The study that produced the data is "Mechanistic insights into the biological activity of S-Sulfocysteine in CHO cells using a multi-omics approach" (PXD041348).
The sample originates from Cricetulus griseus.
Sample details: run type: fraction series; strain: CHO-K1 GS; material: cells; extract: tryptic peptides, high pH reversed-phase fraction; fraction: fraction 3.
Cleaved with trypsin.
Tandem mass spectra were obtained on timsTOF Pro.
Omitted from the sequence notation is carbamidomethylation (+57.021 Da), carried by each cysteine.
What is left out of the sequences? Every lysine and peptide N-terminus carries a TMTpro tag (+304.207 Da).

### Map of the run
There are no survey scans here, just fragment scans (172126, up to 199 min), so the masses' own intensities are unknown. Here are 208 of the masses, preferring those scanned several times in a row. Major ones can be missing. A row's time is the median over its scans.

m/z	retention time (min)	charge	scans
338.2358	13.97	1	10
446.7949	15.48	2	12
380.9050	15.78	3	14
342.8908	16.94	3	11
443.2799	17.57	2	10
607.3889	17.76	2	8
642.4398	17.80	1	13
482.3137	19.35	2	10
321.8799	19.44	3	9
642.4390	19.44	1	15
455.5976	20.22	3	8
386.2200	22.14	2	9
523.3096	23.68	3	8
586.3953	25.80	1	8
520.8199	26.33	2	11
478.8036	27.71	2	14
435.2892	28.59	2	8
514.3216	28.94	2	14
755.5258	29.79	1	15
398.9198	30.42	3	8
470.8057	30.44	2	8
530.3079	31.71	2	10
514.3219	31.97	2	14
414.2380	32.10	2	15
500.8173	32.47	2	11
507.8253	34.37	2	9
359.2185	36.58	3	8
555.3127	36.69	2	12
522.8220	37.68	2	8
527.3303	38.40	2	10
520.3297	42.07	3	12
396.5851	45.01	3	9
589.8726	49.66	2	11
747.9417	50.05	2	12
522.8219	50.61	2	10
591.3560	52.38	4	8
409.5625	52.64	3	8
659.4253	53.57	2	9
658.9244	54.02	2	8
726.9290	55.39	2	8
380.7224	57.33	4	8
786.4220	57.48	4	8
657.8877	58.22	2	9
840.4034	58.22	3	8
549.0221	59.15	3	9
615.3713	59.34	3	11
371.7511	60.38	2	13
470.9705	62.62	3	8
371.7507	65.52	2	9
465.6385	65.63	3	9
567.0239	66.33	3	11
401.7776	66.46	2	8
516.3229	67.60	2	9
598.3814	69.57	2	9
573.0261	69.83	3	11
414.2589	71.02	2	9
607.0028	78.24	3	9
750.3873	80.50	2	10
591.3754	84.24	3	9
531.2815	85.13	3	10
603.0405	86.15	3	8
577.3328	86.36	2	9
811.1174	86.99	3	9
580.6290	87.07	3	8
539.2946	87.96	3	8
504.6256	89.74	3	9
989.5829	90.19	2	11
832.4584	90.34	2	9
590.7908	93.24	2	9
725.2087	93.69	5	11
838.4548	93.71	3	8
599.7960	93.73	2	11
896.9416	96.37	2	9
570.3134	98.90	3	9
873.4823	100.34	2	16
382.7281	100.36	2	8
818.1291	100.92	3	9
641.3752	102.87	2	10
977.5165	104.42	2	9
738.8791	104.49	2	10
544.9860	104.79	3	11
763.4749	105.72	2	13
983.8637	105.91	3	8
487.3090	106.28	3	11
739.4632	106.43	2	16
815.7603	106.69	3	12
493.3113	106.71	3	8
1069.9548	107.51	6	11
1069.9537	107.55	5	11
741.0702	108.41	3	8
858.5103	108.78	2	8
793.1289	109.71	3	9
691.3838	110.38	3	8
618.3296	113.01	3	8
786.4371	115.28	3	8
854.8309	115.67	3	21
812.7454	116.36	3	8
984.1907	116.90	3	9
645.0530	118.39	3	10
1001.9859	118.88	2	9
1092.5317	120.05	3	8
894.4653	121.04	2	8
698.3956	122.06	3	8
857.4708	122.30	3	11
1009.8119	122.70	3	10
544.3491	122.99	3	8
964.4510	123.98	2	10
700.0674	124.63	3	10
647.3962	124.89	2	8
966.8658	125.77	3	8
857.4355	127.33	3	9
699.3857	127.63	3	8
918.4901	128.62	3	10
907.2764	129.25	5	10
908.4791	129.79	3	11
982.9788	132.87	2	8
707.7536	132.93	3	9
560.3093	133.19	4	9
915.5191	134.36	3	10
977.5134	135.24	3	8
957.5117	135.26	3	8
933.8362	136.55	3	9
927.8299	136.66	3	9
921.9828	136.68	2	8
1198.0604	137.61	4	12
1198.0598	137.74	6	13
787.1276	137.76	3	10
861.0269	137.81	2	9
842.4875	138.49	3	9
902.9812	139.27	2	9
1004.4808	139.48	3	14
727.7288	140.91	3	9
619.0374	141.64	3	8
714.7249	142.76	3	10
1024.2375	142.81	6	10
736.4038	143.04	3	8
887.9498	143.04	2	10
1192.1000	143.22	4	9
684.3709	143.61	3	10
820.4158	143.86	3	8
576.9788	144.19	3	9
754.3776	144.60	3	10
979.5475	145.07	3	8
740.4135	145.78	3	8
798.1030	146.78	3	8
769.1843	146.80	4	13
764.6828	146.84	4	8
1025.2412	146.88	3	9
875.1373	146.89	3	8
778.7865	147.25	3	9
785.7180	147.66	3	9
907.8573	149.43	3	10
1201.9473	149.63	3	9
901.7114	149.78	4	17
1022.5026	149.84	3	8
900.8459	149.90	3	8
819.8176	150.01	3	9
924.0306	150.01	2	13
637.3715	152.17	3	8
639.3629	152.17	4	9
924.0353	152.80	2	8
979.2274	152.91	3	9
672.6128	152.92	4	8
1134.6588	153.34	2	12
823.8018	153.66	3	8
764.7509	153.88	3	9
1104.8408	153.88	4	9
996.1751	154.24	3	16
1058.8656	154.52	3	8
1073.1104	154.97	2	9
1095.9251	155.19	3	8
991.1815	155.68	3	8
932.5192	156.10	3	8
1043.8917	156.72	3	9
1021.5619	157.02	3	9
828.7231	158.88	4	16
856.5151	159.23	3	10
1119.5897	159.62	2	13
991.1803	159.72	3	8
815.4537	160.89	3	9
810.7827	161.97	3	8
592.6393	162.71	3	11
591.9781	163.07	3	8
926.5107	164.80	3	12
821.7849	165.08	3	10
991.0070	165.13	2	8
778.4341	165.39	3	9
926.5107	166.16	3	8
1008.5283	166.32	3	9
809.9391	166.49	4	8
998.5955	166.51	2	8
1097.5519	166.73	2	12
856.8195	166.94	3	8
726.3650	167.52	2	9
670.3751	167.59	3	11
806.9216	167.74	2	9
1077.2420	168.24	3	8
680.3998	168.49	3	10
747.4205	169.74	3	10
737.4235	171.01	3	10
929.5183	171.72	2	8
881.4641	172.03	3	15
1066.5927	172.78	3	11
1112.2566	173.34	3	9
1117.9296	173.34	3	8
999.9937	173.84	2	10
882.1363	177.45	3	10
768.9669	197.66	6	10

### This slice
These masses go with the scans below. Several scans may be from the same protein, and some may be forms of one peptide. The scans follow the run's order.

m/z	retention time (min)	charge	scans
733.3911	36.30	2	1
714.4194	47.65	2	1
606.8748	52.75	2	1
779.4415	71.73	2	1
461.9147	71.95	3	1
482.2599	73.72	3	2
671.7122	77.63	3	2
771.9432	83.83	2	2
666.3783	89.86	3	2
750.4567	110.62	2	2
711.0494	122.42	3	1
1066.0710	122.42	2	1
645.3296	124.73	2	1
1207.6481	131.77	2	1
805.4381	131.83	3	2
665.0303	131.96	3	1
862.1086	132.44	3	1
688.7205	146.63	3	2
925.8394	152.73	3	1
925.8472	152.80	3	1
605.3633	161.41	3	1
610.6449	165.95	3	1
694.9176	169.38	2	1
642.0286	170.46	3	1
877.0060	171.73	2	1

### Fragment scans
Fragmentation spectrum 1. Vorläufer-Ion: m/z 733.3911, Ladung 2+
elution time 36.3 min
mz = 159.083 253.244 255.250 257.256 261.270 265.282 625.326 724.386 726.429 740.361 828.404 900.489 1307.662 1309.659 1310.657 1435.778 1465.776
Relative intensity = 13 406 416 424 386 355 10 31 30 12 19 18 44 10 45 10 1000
Matches:
#1 TCSSSTSK 90%
Protein: Sacsin (Sacs, A0A8C2N2I9)
Ion assignments: 726.43 = y4, 900.49 = y6, 740.36 = b4, 625.33 = a3, 724.39 = p-H2O++, 1465.78 = p

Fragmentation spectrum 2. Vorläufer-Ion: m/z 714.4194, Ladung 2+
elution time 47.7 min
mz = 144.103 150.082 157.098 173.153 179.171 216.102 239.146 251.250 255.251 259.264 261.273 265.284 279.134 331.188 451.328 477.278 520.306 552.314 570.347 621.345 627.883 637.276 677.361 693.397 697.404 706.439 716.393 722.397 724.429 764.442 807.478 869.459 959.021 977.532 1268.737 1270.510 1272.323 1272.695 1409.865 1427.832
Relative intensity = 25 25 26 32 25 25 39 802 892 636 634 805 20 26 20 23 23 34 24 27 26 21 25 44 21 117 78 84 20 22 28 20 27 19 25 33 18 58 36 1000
Matches:
#1 NTTTPSAK 90%
Protein: Inverted formin-2 (A0A8C2QD23)
Ion assignments: 451.33 = y1, 706.44 = y4, 807.48 = y5, 520.31 = b2, 621.35 = b3, 722.40 = b4, 977.53 = b7, 1427.83 = p

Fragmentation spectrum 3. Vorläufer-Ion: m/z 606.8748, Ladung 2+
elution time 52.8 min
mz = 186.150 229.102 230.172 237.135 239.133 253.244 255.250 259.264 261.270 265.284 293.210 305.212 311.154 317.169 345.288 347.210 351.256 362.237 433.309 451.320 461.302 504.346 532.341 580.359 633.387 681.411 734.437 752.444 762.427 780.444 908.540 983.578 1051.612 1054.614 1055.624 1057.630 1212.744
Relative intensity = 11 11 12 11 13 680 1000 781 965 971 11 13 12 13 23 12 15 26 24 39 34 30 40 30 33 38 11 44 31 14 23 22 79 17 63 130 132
Matches:
#1 GVAPVRGPR 90%
Protein: Transcription factor 15 (LOC113836376, A0A8C2MGT7)
Ion assignments: 681.41 = y6, 752.44 = y7, 362.24 = b1, 461.30 = b2, 532.34 = b3, 433.31 = a2, 504.35 = a3, 1212.74 = p, 305.21 = whole tag

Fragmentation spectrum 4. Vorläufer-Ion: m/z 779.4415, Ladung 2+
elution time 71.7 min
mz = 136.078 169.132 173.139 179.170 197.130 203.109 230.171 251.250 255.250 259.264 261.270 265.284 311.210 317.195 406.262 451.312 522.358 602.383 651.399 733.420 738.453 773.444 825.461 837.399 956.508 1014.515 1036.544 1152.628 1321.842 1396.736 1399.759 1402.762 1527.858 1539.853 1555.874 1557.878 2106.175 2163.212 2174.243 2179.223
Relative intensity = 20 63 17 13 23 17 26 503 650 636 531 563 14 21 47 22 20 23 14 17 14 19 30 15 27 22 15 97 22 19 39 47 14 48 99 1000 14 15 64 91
Matches:
#1 TPVMSSEAK 90%
Protein: WD repeat-containing protein 43 (Wdr43, A0A8C2QNL9)
Ion assignments: 451.31 = y1, 522.36 = y2, 651.40 = y3, 825.46 = y5, 956.51 = y6, 1152.63 = y8, 406.26 = b1, 602.38 = b3, 733.42 = b4, 1036.54 = b7, 1557.88 = p

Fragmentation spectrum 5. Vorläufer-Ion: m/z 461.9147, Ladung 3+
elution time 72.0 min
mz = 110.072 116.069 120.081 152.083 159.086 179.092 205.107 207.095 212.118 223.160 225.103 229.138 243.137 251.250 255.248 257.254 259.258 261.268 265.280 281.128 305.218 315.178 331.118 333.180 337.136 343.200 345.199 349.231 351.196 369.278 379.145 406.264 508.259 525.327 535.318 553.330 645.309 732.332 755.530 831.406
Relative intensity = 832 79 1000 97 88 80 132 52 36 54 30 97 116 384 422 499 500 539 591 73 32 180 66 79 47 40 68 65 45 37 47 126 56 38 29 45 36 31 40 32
Matches:
#1 TFVSHFEGR 95%
Protein: N-acetylglucosamine-1-phosphodiester alpha-N-acetylglucosaminidase (Nagpa, A0A8C2QPA0)
Ion assignments: 508.26 = y4, 645.31 = y5, 732.33 = y6, 831.41 = y7, 406.26 = b1, 553.33 = b2, 535.32 = b2-H2O, 525.33 = a2, 110.07 = imm. H, 120.08 = imm. F

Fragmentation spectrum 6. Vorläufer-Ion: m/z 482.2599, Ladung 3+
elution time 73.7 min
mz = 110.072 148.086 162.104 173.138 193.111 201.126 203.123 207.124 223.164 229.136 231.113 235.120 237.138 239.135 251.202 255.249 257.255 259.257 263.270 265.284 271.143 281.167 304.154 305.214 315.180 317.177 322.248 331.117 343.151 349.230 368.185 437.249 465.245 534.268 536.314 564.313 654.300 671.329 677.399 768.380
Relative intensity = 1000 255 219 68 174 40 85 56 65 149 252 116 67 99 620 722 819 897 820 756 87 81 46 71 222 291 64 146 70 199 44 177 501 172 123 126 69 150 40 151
Matches:
#1 CVLPHMVER 98%
Protein: Dehydrogenase/reductase 7 (LOC100752553, G3IAP8)
Ion assignments: 534.27 = y4, 671.33 = y5, 768.38 = y6, 465.25 = b1, 564.31 = b2, 677.40 = b3, 193.11 = y3-H2O++, 654.30 = y5-NH3, 437.25 = a1, 536.31 = a2, 110.07 = imm. H, 305.21 = whole tag

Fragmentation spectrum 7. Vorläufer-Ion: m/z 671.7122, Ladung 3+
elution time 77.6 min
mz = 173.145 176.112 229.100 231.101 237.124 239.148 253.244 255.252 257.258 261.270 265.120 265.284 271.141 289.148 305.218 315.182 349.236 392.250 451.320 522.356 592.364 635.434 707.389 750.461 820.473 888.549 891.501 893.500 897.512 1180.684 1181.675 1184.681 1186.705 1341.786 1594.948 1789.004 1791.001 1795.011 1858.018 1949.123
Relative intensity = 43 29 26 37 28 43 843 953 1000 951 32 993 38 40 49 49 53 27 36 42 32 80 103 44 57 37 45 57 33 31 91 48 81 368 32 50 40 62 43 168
Matches:
#1 NALTEEVTKPM[+15.9949]R 60%
#2 GWGIRCLDDIAK at M+1 10%
More than one peptide fits the precursor and some of the fragments.
Protein: Dehydrogenase/reductase 7 (LOC100752553, G3IAP8), if the peptide is right
Ion assignments (first sequence): 1180.68 = y7, 1594.95 = b9

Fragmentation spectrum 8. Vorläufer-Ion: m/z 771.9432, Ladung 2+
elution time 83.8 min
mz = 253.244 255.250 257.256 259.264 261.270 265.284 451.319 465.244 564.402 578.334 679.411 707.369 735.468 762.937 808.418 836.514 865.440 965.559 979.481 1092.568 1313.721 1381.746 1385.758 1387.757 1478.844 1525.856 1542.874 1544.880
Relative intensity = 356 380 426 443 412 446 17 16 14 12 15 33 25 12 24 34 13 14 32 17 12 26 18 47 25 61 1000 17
Matches:
#1 CLETGNLK 90%
Protein: Dehydrogenase/reductase 7 (LOC100752553, G3IAP8)
Ion assignments: 451.32 = y1, 564.40 = y2, 735.47 = y4, 836.51 = y5, 965.56 = y6, 465.24 = b1, 578.33 = b2, 707.37 = b3, 808.42 = b4, 865.44 = b5, 979.48 = b6, 1092.57 = b7, 762.94 = p-H2O++, 1542.87 = p

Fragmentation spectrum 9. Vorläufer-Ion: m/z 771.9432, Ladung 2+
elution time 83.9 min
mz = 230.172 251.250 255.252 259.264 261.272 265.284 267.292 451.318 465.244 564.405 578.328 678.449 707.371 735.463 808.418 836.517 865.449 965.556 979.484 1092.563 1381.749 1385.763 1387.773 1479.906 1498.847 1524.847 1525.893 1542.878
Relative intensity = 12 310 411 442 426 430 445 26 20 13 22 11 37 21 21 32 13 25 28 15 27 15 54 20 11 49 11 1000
The same precursor as scan 8 and at about the same time. The peaks in common include scan 8's b5, b6, b7, y1, y2, y4, y5 and y6.
Matches:
#1 CLETGNLK 90%
Protein: Dehydrogenase/reductase 7 (LOC100752553, G3IAP8)
Ion assignments: 451.32 = y1, 564.41 = y2, 678.45 = y3, 735.46 = y4, 836.52 = y5, 965.56 = y6, 465.24 = b1, 578.33 = b2, 707.37 = b3, 808.42 = b4, 865.45 = b5, 979.48 = b6, 1092.56 = b7, 1542.88 = p

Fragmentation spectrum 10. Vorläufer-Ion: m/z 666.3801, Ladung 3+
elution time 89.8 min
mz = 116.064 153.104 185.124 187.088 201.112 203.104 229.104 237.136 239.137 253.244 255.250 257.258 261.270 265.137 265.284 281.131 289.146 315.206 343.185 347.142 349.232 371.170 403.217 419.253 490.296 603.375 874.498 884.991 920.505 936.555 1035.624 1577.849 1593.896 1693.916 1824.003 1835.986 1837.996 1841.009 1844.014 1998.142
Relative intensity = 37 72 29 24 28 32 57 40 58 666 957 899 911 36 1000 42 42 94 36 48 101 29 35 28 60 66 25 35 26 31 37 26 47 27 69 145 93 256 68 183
Matches:
#1 NALTEEVTKPMR 90%
Protein: Dehydrogenase/reductase 7 (LOC100752553, G3IAP8)
Ion assignments: 403.22 = y3, 936.56 = y5, 1035.62 = y6, 419.25 = b1, 490.30 = b2, 603.38 = b3

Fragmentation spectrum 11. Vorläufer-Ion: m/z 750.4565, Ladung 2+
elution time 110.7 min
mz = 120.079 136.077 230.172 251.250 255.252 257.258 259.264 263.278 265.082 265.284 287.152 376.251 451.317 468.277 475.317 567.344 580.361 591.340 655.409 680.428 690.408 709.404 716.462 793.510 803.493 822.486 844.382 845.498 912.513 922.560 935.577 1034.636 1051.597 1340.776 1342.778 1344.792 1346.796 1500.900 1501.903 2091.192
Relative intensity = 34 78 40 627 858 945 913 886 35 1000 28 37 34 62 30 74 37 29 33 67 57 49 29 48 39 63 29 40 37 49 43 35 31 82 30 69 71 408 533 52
Matches:
#1 AVLQEFGK 90%
Protein: Dehydrogenase/reductase 7 (LOC100752553, G3IAP8)
Ion assignments: 451.32 = y1, 655.41 = y3, 912.51 = y5, 376.25 = b1, 475.32 = b2, 716.46 = b4, 845.50 = b5, 120.08 = imm. F

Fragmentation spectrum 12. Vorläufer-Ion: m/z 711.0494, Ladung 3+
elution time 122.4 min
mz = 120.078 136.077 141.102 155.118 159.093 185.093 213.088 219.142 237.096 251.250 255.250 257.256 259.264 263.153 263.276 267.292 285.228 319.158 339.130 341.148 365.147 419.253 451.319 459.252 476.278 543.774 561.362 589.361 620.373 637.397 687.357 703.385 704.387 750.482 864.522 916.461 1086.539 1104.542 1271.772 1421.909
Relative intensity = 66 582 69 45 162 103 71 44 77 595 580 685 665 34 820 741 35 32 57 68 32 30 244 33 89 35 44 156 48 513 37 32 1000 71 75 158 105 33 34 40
Matches:
#1 NGLDPDTSYNIWK 99%
Protein: Dehydrogenase/reductase 7 (LOC100752553, G3IAP8)
Ion assignments: 451.32 = y1, 637.40 = y2, 750.48 = y3, 864.52 = y4, 419.25 = b1, 476.28 = b2, 589.36 = b3, 704.39 = b4, 916.46 = b6, 1104.54 = b8, 620.37 = y2-NH3, 459.25 = b2-NH3, 687.36 = b4-NH3, 1086.54 = b8-H2O, 561.36 = a3, 185.09 = int DP-CO, 213.09 = int DP, 365.15 = int SYN, 136.08 = imm. Y, 159.09 = imm. W

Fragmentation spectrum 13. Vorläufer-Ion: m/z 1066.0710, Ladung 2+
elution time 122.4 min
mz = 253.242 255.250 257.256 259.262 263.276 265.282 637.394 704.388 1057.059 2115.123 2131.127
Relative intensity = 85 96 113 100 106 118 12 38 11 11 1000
Matches:
#1 NGLDPDTSYNIWK 60%
Protein: Dehydrogenase/reductase 7 (LOC100752553, G3IAP8), if the peptide is right
Ion assignments: 637.39 = y2, 704.39 = b4, 1057.06 = p-H2O++, 2131.13 = p

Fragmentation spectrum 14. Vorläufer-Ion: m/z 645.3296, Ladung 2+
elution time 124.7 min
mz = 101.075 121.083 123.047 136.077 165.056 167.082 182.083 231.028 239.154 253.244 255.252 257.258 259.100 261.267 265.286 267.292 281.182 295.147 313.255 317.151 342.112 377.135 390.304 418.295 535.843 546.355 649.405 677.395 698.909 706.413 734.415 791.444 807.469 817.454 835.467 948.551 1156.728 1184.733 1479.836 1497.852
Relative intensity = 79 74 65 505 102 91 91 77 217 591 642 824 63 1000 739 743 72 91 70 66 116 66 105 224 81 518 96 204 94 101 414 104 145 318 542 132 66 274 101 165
Matches:
#1 IQMGTLCY 99%
Protein: Glutathione S-transferase Mu 4 (I79_024324, G3IKC3)
Ion assignments: 182.08 = y1, 342.11 = y2, 418.30 = b1, 546.36 = b2, 677.40 = b3, 734.42 = b4, 835.47 = b5, 948.55 = b6, 817.45 = b5-H2O, 390.30 = a1, 649.41 = a3, 807.47 = a5, 136.08 = imm. Y

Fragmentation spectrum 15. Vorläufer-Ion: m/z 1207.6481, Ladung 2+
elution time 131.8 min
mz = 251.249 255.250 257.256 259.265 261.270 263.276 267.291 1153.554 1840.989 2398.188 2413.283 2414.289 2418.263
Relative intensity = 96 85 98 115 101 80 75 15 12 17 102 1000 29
Matches:
#1 DISNCWAPTVETAITK 60%
Protein: WD repeat-containing protein 43 (Wdr43, A0A8C2QNL9), if the peptide is right
Ion assignments: 2414.29 = p

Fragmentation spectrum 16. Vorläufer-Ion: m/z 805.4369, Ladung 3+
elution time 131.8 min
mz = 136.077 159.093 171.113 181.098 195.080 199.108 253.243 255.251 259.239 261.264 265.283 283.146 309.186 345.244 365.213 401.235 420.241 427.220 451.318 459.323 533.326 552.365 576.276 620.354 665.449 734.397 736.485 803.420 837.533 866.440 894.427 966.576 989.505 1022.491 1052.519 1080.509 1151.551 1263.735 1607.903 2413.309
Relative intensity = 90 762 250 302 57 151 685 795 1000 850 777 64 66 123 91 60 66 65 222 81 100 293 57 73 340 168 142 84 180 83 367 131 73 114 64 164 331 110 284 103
Matches:
#1 DISNCWAPTVETAITK 99%
Protein: WD repeat-containing protein 43 (Wdr43, A0A8C2QNL9)
Ion assignments: 451.32 = y1, 552.37 = y2, 665.45 = y3, 736.49 = y4, 837.53 = y5, 966.58 = y6, 1263.74 = y9, 420.24 = b1, 533.33 = b2, 620.35 = b3, 734.40 = b4, 894.43 = b5, 1080.51 = b6, 1151.55 = b7, 989.51 = y15-NH3++, 427.22 = int PTVE, 159.09 = imm. W

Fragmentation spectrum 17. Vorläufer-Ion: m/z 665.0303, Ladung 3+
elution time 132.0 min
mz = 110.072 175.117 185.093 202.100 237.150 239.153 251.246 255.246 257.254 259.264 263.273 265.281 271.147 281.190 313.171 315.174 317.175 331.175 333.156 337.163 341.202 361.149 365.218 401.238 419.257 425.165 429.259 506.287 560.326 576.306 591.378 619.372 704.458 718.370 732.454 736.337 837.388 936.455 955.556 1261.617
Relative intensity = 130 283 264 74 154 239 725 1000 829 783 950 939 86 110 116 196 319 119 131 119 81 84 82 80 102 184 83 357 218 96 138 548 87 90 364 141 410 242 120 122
Matches:
#1 NSLLPDIVTCVQSSR 99%
Protein: Nucleoside-triphosphatase C1orf57 (Ntpcr, G3GWZ6)
Ion assignments: 175.12 = y1, 576.31 = y5, 736.34 = y6, 837.39 = y7, 936.46 = y8, 1261.62 = y11, 419.26 = b1, 506.29 = b2, 619.37 = b3, 732.45 = b4, 331.18 = y3-H2O, 591.38 = a3, 704.46 = a4

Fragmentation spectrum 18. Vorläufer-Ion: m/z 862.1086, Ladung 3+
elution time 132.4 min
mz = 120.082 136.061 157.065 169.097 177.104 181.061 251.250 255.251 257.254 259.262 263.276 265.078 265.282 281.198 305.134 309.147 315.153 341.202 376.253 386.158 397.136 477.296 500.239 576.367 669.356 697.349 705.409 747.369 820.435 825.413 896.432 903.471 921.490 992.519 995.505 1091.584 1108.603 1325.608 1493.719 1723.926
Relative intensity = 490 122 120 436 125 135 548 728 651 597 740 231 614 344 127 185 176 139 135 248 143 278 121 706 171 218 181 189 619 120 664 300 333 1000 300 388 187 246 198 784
Matches:
#1 ATVEDTAVPAGCLVAQNGGFFR 99%
Protein: N-acetylglucosamine-1-phosphodiester alpha-N-acetylglucosaminidase (Nagpa, A0A8C2QPA0)
Ion assignments: 697.35 = y6, 825.41 = y7, 896.43 = y8, 995.51 = y9, 1108.60 = y10, 1493.72 = y14, 747.37 = y14++, 376.25 = b1, 477.30 = b2, 576.37 = b3, 705.41 = b4, 820.44 = b5, 921.49 = b6, 992.52 = b7, 1091.58 = b8, 903.47 = b6-H2O, 169.10 = int PA, 120.08 = imm. F

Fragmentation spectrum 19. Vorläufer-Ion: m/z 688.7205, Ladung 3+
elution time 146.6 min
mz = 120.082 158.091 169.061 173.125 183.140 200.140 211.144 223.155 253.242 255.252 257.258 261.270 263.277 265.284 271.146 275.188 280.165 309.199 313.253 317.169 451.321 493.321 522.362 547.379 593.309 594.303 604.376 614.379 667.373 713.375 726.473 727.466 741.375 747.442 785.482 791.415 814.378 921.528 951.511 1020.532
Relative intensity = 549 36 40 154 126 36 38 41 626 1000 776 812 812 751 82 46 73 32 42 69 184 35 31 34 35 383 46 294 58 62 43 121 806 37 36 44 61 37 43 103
Matches:
#1 SSDFPLSIDAIYK 99%
Protein: Sacsin (Sacs, A0A8C2N2I9)
Ion assignments: 451.32 = y1, 614.38 = y2, 727.47 = y3, 594.30 = b3, 741.38 = b4, 951.51 = b6, 1020.53 = b7-H2O, 713.38 = a4, 120.08 = imm. F

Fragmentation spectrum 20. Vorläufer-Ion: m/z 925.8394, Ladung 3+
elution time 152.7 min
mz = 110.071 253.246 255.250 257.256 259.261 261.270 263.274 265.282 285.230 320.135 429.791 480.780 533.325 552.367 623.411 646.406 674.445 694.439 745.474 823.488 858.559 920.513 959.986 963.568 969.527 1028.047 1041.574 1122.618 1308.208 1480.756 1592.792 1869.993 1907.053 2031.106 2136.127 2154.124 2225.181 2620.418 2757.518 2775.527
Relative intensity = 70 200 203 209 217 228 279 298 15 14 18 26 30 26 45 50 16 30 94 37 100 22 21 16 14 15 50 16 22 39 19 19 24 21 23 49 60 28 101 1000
Matches:
#1 DILVLPLDLTDTDSHEAATK 90%
Protein: Dehydrogenase/reductase 7 (LOC100752553, G3IAP8)
Ion assignments: 552.37 = y2, 623.41 = y3, 694.44 = y4, 823.49 = y5, 480.78 = y6++, 1592.79 = y12, 533.33 = b2, 646.41 = b3, 745.47 = b4, 858.56 = b5, 2225.18 = y18-H2O, 2775.53 = p, 110.07 = imm. H

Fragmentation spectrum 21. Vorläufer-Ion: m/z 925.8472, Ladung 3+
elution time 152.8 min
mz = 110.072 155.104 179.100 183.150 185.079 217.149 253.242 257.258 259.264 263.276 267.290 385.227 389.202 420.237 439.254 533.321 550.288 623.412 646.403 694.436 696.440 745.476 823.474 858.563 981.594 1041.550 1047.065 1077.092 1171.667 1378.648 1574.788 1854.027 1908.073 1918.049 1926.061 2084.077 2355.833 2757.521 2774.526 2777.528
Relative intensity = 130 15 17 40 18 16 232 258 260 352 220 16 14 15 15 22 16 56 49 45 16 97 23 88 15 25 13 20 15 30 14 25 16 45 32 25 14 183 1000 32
The same precursor as scan 20 and at about the same time. The peaks in common include that scan's b2, b3, b4, b5, y3, y4 and y5.
Matches:
#1 DILVLPLDLTDTDSHEAATK 90%
Protein: Dehydrogenase/reductase 7 (LOC100752553, G3IAP8)
Ion assignments: 623.41 = y3, 694.44 = y4, 823.47 = y5, 1378.65 = y10, 420.24 = b1, 533.32 = b2, 646.40 = b3, 745.48 = b4, 858.56 = b5, 1041.55 = b16++, 1574.79 = y12-H2O, 110.07 = imm. H

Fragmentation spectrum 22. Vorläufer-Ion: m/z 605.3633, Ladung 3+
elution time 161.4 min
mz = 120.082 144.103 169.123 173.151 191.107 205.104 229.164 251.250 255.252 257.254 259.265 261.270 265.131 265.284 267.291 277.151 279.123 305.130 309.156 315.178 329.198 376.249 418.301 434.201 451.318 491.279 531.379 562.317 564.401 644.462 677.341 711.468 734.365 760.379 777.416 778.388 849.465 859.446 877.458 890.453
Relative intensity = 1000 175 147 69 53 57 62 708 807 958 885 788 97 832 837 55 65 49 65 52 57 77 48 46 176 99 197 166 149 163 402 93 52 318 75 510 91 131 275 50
Matches:
#1 ADADTVLLFLK 90%
Protein: Sacsin (Sacs, A0A8C2N2I9)
Ion assignments: 451.32 = y1, 564.40 = y2, 711.47 = y3, 376.25 = b1, 491.28 = b2, 562.32 = b3, 677.34 = b4, 778.39 = b5, 877.46 = b6, 760.38 = b5-H2O, 859.45 = b6-H2O, 849.47 = a6, 120.08 = imm. F

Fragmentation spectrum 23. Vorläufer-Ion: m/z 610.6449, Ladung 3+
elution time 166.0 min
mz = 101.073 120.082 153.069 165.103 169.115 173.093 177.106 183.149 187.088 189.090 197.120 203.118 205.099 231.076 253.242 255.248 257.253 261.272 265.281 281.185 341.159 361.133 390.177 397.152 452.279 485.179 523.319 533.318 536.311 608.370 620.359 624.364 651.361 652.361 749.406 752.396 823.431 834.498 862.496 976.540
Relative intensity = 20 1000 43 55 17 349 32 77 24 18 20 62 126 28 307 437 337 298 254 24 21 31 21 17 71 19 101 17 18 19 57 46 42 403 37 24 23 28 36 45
Matches:
#1 FAEPIGGFQCVFPG 99%
Protein: Protein phosphatase methylesterase 1 (A0A8C2LK96)
Ion assignments: 173.09 = y2, 452.28 = b1, 523.32 = b2, 652.36 = b3, 749.41 = b4, 862.50 = b5, 976.54 = b7, 624.36 = a3, 834.50 = a5, 390.18 = int GGFQ, 120.08 = imm. F

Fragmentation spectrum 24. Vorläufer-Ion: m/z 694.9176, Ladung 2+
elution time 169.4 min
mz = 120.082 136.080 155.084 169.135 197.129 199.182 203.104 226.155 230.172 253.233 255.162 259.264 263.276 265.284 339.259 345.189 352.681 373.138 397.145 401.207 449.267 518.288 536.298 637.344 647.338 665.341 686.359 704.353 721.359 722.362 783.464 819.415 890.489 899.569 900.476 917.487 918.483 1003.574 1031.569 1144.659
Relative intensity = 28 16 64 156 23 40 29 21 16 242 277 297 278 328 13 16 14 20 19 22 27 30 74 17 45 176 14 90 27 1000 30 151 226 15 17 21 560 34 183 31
Matches:
#1 SGSEGPVLLLL 99%
Protein: Protein phosphatase methylesterase 1 (A0A8C2LK96)
Ion assignments: 449.27 = b2, 536.30 = b3, 665.34 = b4, 722.36 = b5, 819.42 = b6, 918.48 = b7, 1031.57 = b8, 1144.66 = b9, 518.29 = b3-H2O, 704.35 = b5-H2O, 900.48 = b7-H2O, 637.34 = a4, 890.49 = a7, 1003.57 = a8, 169.14 = int PV-CO, 197.13 = int PV

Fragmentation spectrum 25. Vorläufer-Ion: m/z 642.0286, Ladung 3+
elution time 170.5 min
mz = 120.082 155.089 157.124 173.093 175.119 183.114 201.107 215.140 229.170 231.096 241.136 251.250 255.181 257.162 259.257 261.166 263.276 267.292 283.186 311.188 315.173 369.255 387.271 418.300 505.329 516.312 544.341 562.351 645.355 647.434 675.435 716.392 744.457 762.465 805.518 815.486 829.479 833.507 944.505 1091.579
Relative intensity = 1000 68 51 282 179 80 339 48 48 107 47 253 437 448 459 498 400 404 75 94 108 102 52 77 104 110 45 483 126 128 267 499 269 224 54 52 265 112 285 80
Matches:
#1 LSGLSAFDIAEELVR 99%
Protein: Methyl-CpG-binding domain protein 3 isoform X3 (Mbd3, A0A9J7G3E0)
Ion assignments: 175.12 = y1, 387.27 = y3, 516.31 = y4, 645.36 = y5, 716.39 = y6, 829.48 = y7, 944.51 = y8, 1091.58 = y9, 418.30 = b1, 505.33 = b2, 562.35 = b3, 675.44 = b4, 762.47 = b5, 833.51 = b6, 257.16 = y2-NH3, 544.34 = b3-H2O, 744.46 = b5-H2O, 815.49 = b6-H2O, 120.08 = imm. F

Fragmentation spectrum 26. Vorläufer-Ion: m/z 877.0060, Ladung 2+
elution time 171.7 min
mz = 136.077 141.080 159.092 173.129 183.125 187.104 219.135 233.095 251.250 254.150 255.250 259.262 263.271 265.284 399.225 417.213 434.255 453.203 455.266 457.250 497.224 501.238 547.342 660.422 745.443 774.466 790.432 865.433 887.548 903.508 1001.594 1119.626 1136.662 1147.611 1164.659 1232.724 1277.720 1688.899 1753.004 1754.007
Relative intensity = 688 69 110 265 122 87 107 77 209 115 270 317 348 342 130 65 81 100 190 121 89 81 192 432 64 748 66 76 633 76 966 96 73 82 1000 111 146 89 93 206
Matches:
#1 ELINLNYLGTVSL 99%
Protein: Dehydrogenase/reductase 7 (LOC100752553, G3IAP8)
Ion assignments: 219.14 = y2, 434.26 = b1, 547.34 = b2, 660.42 = b3, 774.47 = b4, 887.55 = b5, 1001.59 = b6, 1164.66 = b7, 1136.66 = a7, 1753.00 = p, 136.08 = imm. Y

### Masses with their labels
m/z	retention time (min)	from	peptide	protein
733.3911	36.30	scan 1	TCSSSTSK	Sacs
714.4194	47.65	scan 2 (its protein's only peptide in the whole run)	NTTTPSAK	Inverted formin-2 (A0A8C2QD23) (rests on one peptide)
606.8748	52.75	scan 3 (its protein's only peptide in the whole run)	GVAPVRGPR	Transcription factor 15 (A0A8C2MGT7) (rests on one peptide)
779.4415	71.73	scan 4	TPVMSSEAK	Wdr43
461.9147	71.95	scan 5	TFVSHFEGR	Nagpa
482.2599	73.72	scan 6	CVLPHMVER	Dehydrogenase/reductase 7 (G3IAP8)
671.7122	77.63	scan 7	NALTEEVTKPM[+15.9949]R (uncertain)	Dehydrogenase/reductase 7 (G3IAP8), if the peptide is right
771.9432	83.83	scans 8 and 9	CLETGNLK	Dehydrogenase/reductase 7 (G3IAP8)
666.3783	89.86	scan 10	NALTEEVTKPMR	Dehydrogenase/reductase 7 (G3IAP8)
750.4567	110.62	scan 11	AVLQEFGK	Dehydrogenase/reductase 7 (G3IAP8)
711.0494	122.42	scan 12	NGLDPDTSYNIWK	Dehydrogenase/reductase 7 (G3IAP8)
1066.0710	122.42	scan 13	NGLDPDTSYNIWK (uncertain)	Dehydrogenase/reductase 7 (G3IAP8), if the peptide is right
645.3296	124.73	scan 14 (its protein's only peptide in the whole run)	IQMGTLCY	Glutathione S-transferase Mu 4 (G3IKC3) (rests on one peptide)
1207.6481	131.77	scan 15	DISNCWAPTVETAITK (uncertain)	Wdr43, if the peptide is right
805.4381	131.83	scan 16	DISNCWAPTVETAITK	Wdr43
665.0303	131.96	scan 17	NSLLPDIVTCVQSSR	Ntpcr
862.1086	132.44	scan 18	ATVEDTAVPAGCLVAQNGGFFR	Nagpa
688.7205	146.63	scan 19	SSDFPLSIDAIYK	Sacs
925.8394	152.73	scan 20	DILVLPLDLTDTDSHEAATK	Dehydrogenase/reductase 7 (G3IAP8)
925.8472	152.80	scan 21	DILVLPLDLTDTDSHEAATK	Dehydrogenase/reductase 7 (G3IAP8)
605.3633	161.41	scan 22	ADADTVLLFLK	Sacs
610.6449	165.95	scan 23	FAEPIGGFQCVFPG	Protein phosphatase methylesterase 1 (A0A8C2LK96)
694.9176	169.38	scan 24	SGSEGPVLLLL	Protein phosphatase methylesterase 1 (A0A8C2LK96)
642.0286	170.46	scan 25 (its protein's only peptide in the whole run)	LSGLSAFDIAEELVR	Mbd3 (rests on one peptide)
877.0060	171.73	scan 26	ELINLNYLGTVSL	Dehydrogenase/reductase 7 (G3IAP8)

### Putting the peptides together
- Scans 1, 19 and 22: 3 peptides of Sacsin (Sacs, A0A8C2N2I9). These scans cover residues 304-314, 524-536 and 1747-1754 of its 4587 residues.
- Scans 4 and 16: 2 peptides of WD repeat-containing protein 43 (Wdr43, A0A8C2QNL9). These scans cover residues 375-390 and 393-401 of its 679 residues. Scan 15 may belong here too.
- Scans 5 and 18: 2 peptides of N-acetylglucosamine-1-phosphodiester alpha-N-acetylglucosaminidase (Nagpa, A0A8C2QPA0). These scans cover residues 81-89 and 122-143 of its 517 residues.
- Scans 6, 8, 9, 10, 11, 12, 20, 21 and 26: 7 peptides of Dehydrogenase/reductase 7 (LOC100752553, G3IAP8). These scans cover residues 94-101, 104-131, 157-169, 172-180, 244-255 and 322-334 of its 338 residues. Scans 7 and 13 may belong here too.
- Scans 23 and 24: 2 peptides of Protein phosphatase methylesterase 1 (A0A8C2LK96). These scans cover residues 77-87 and 377-390 of its 391 residues.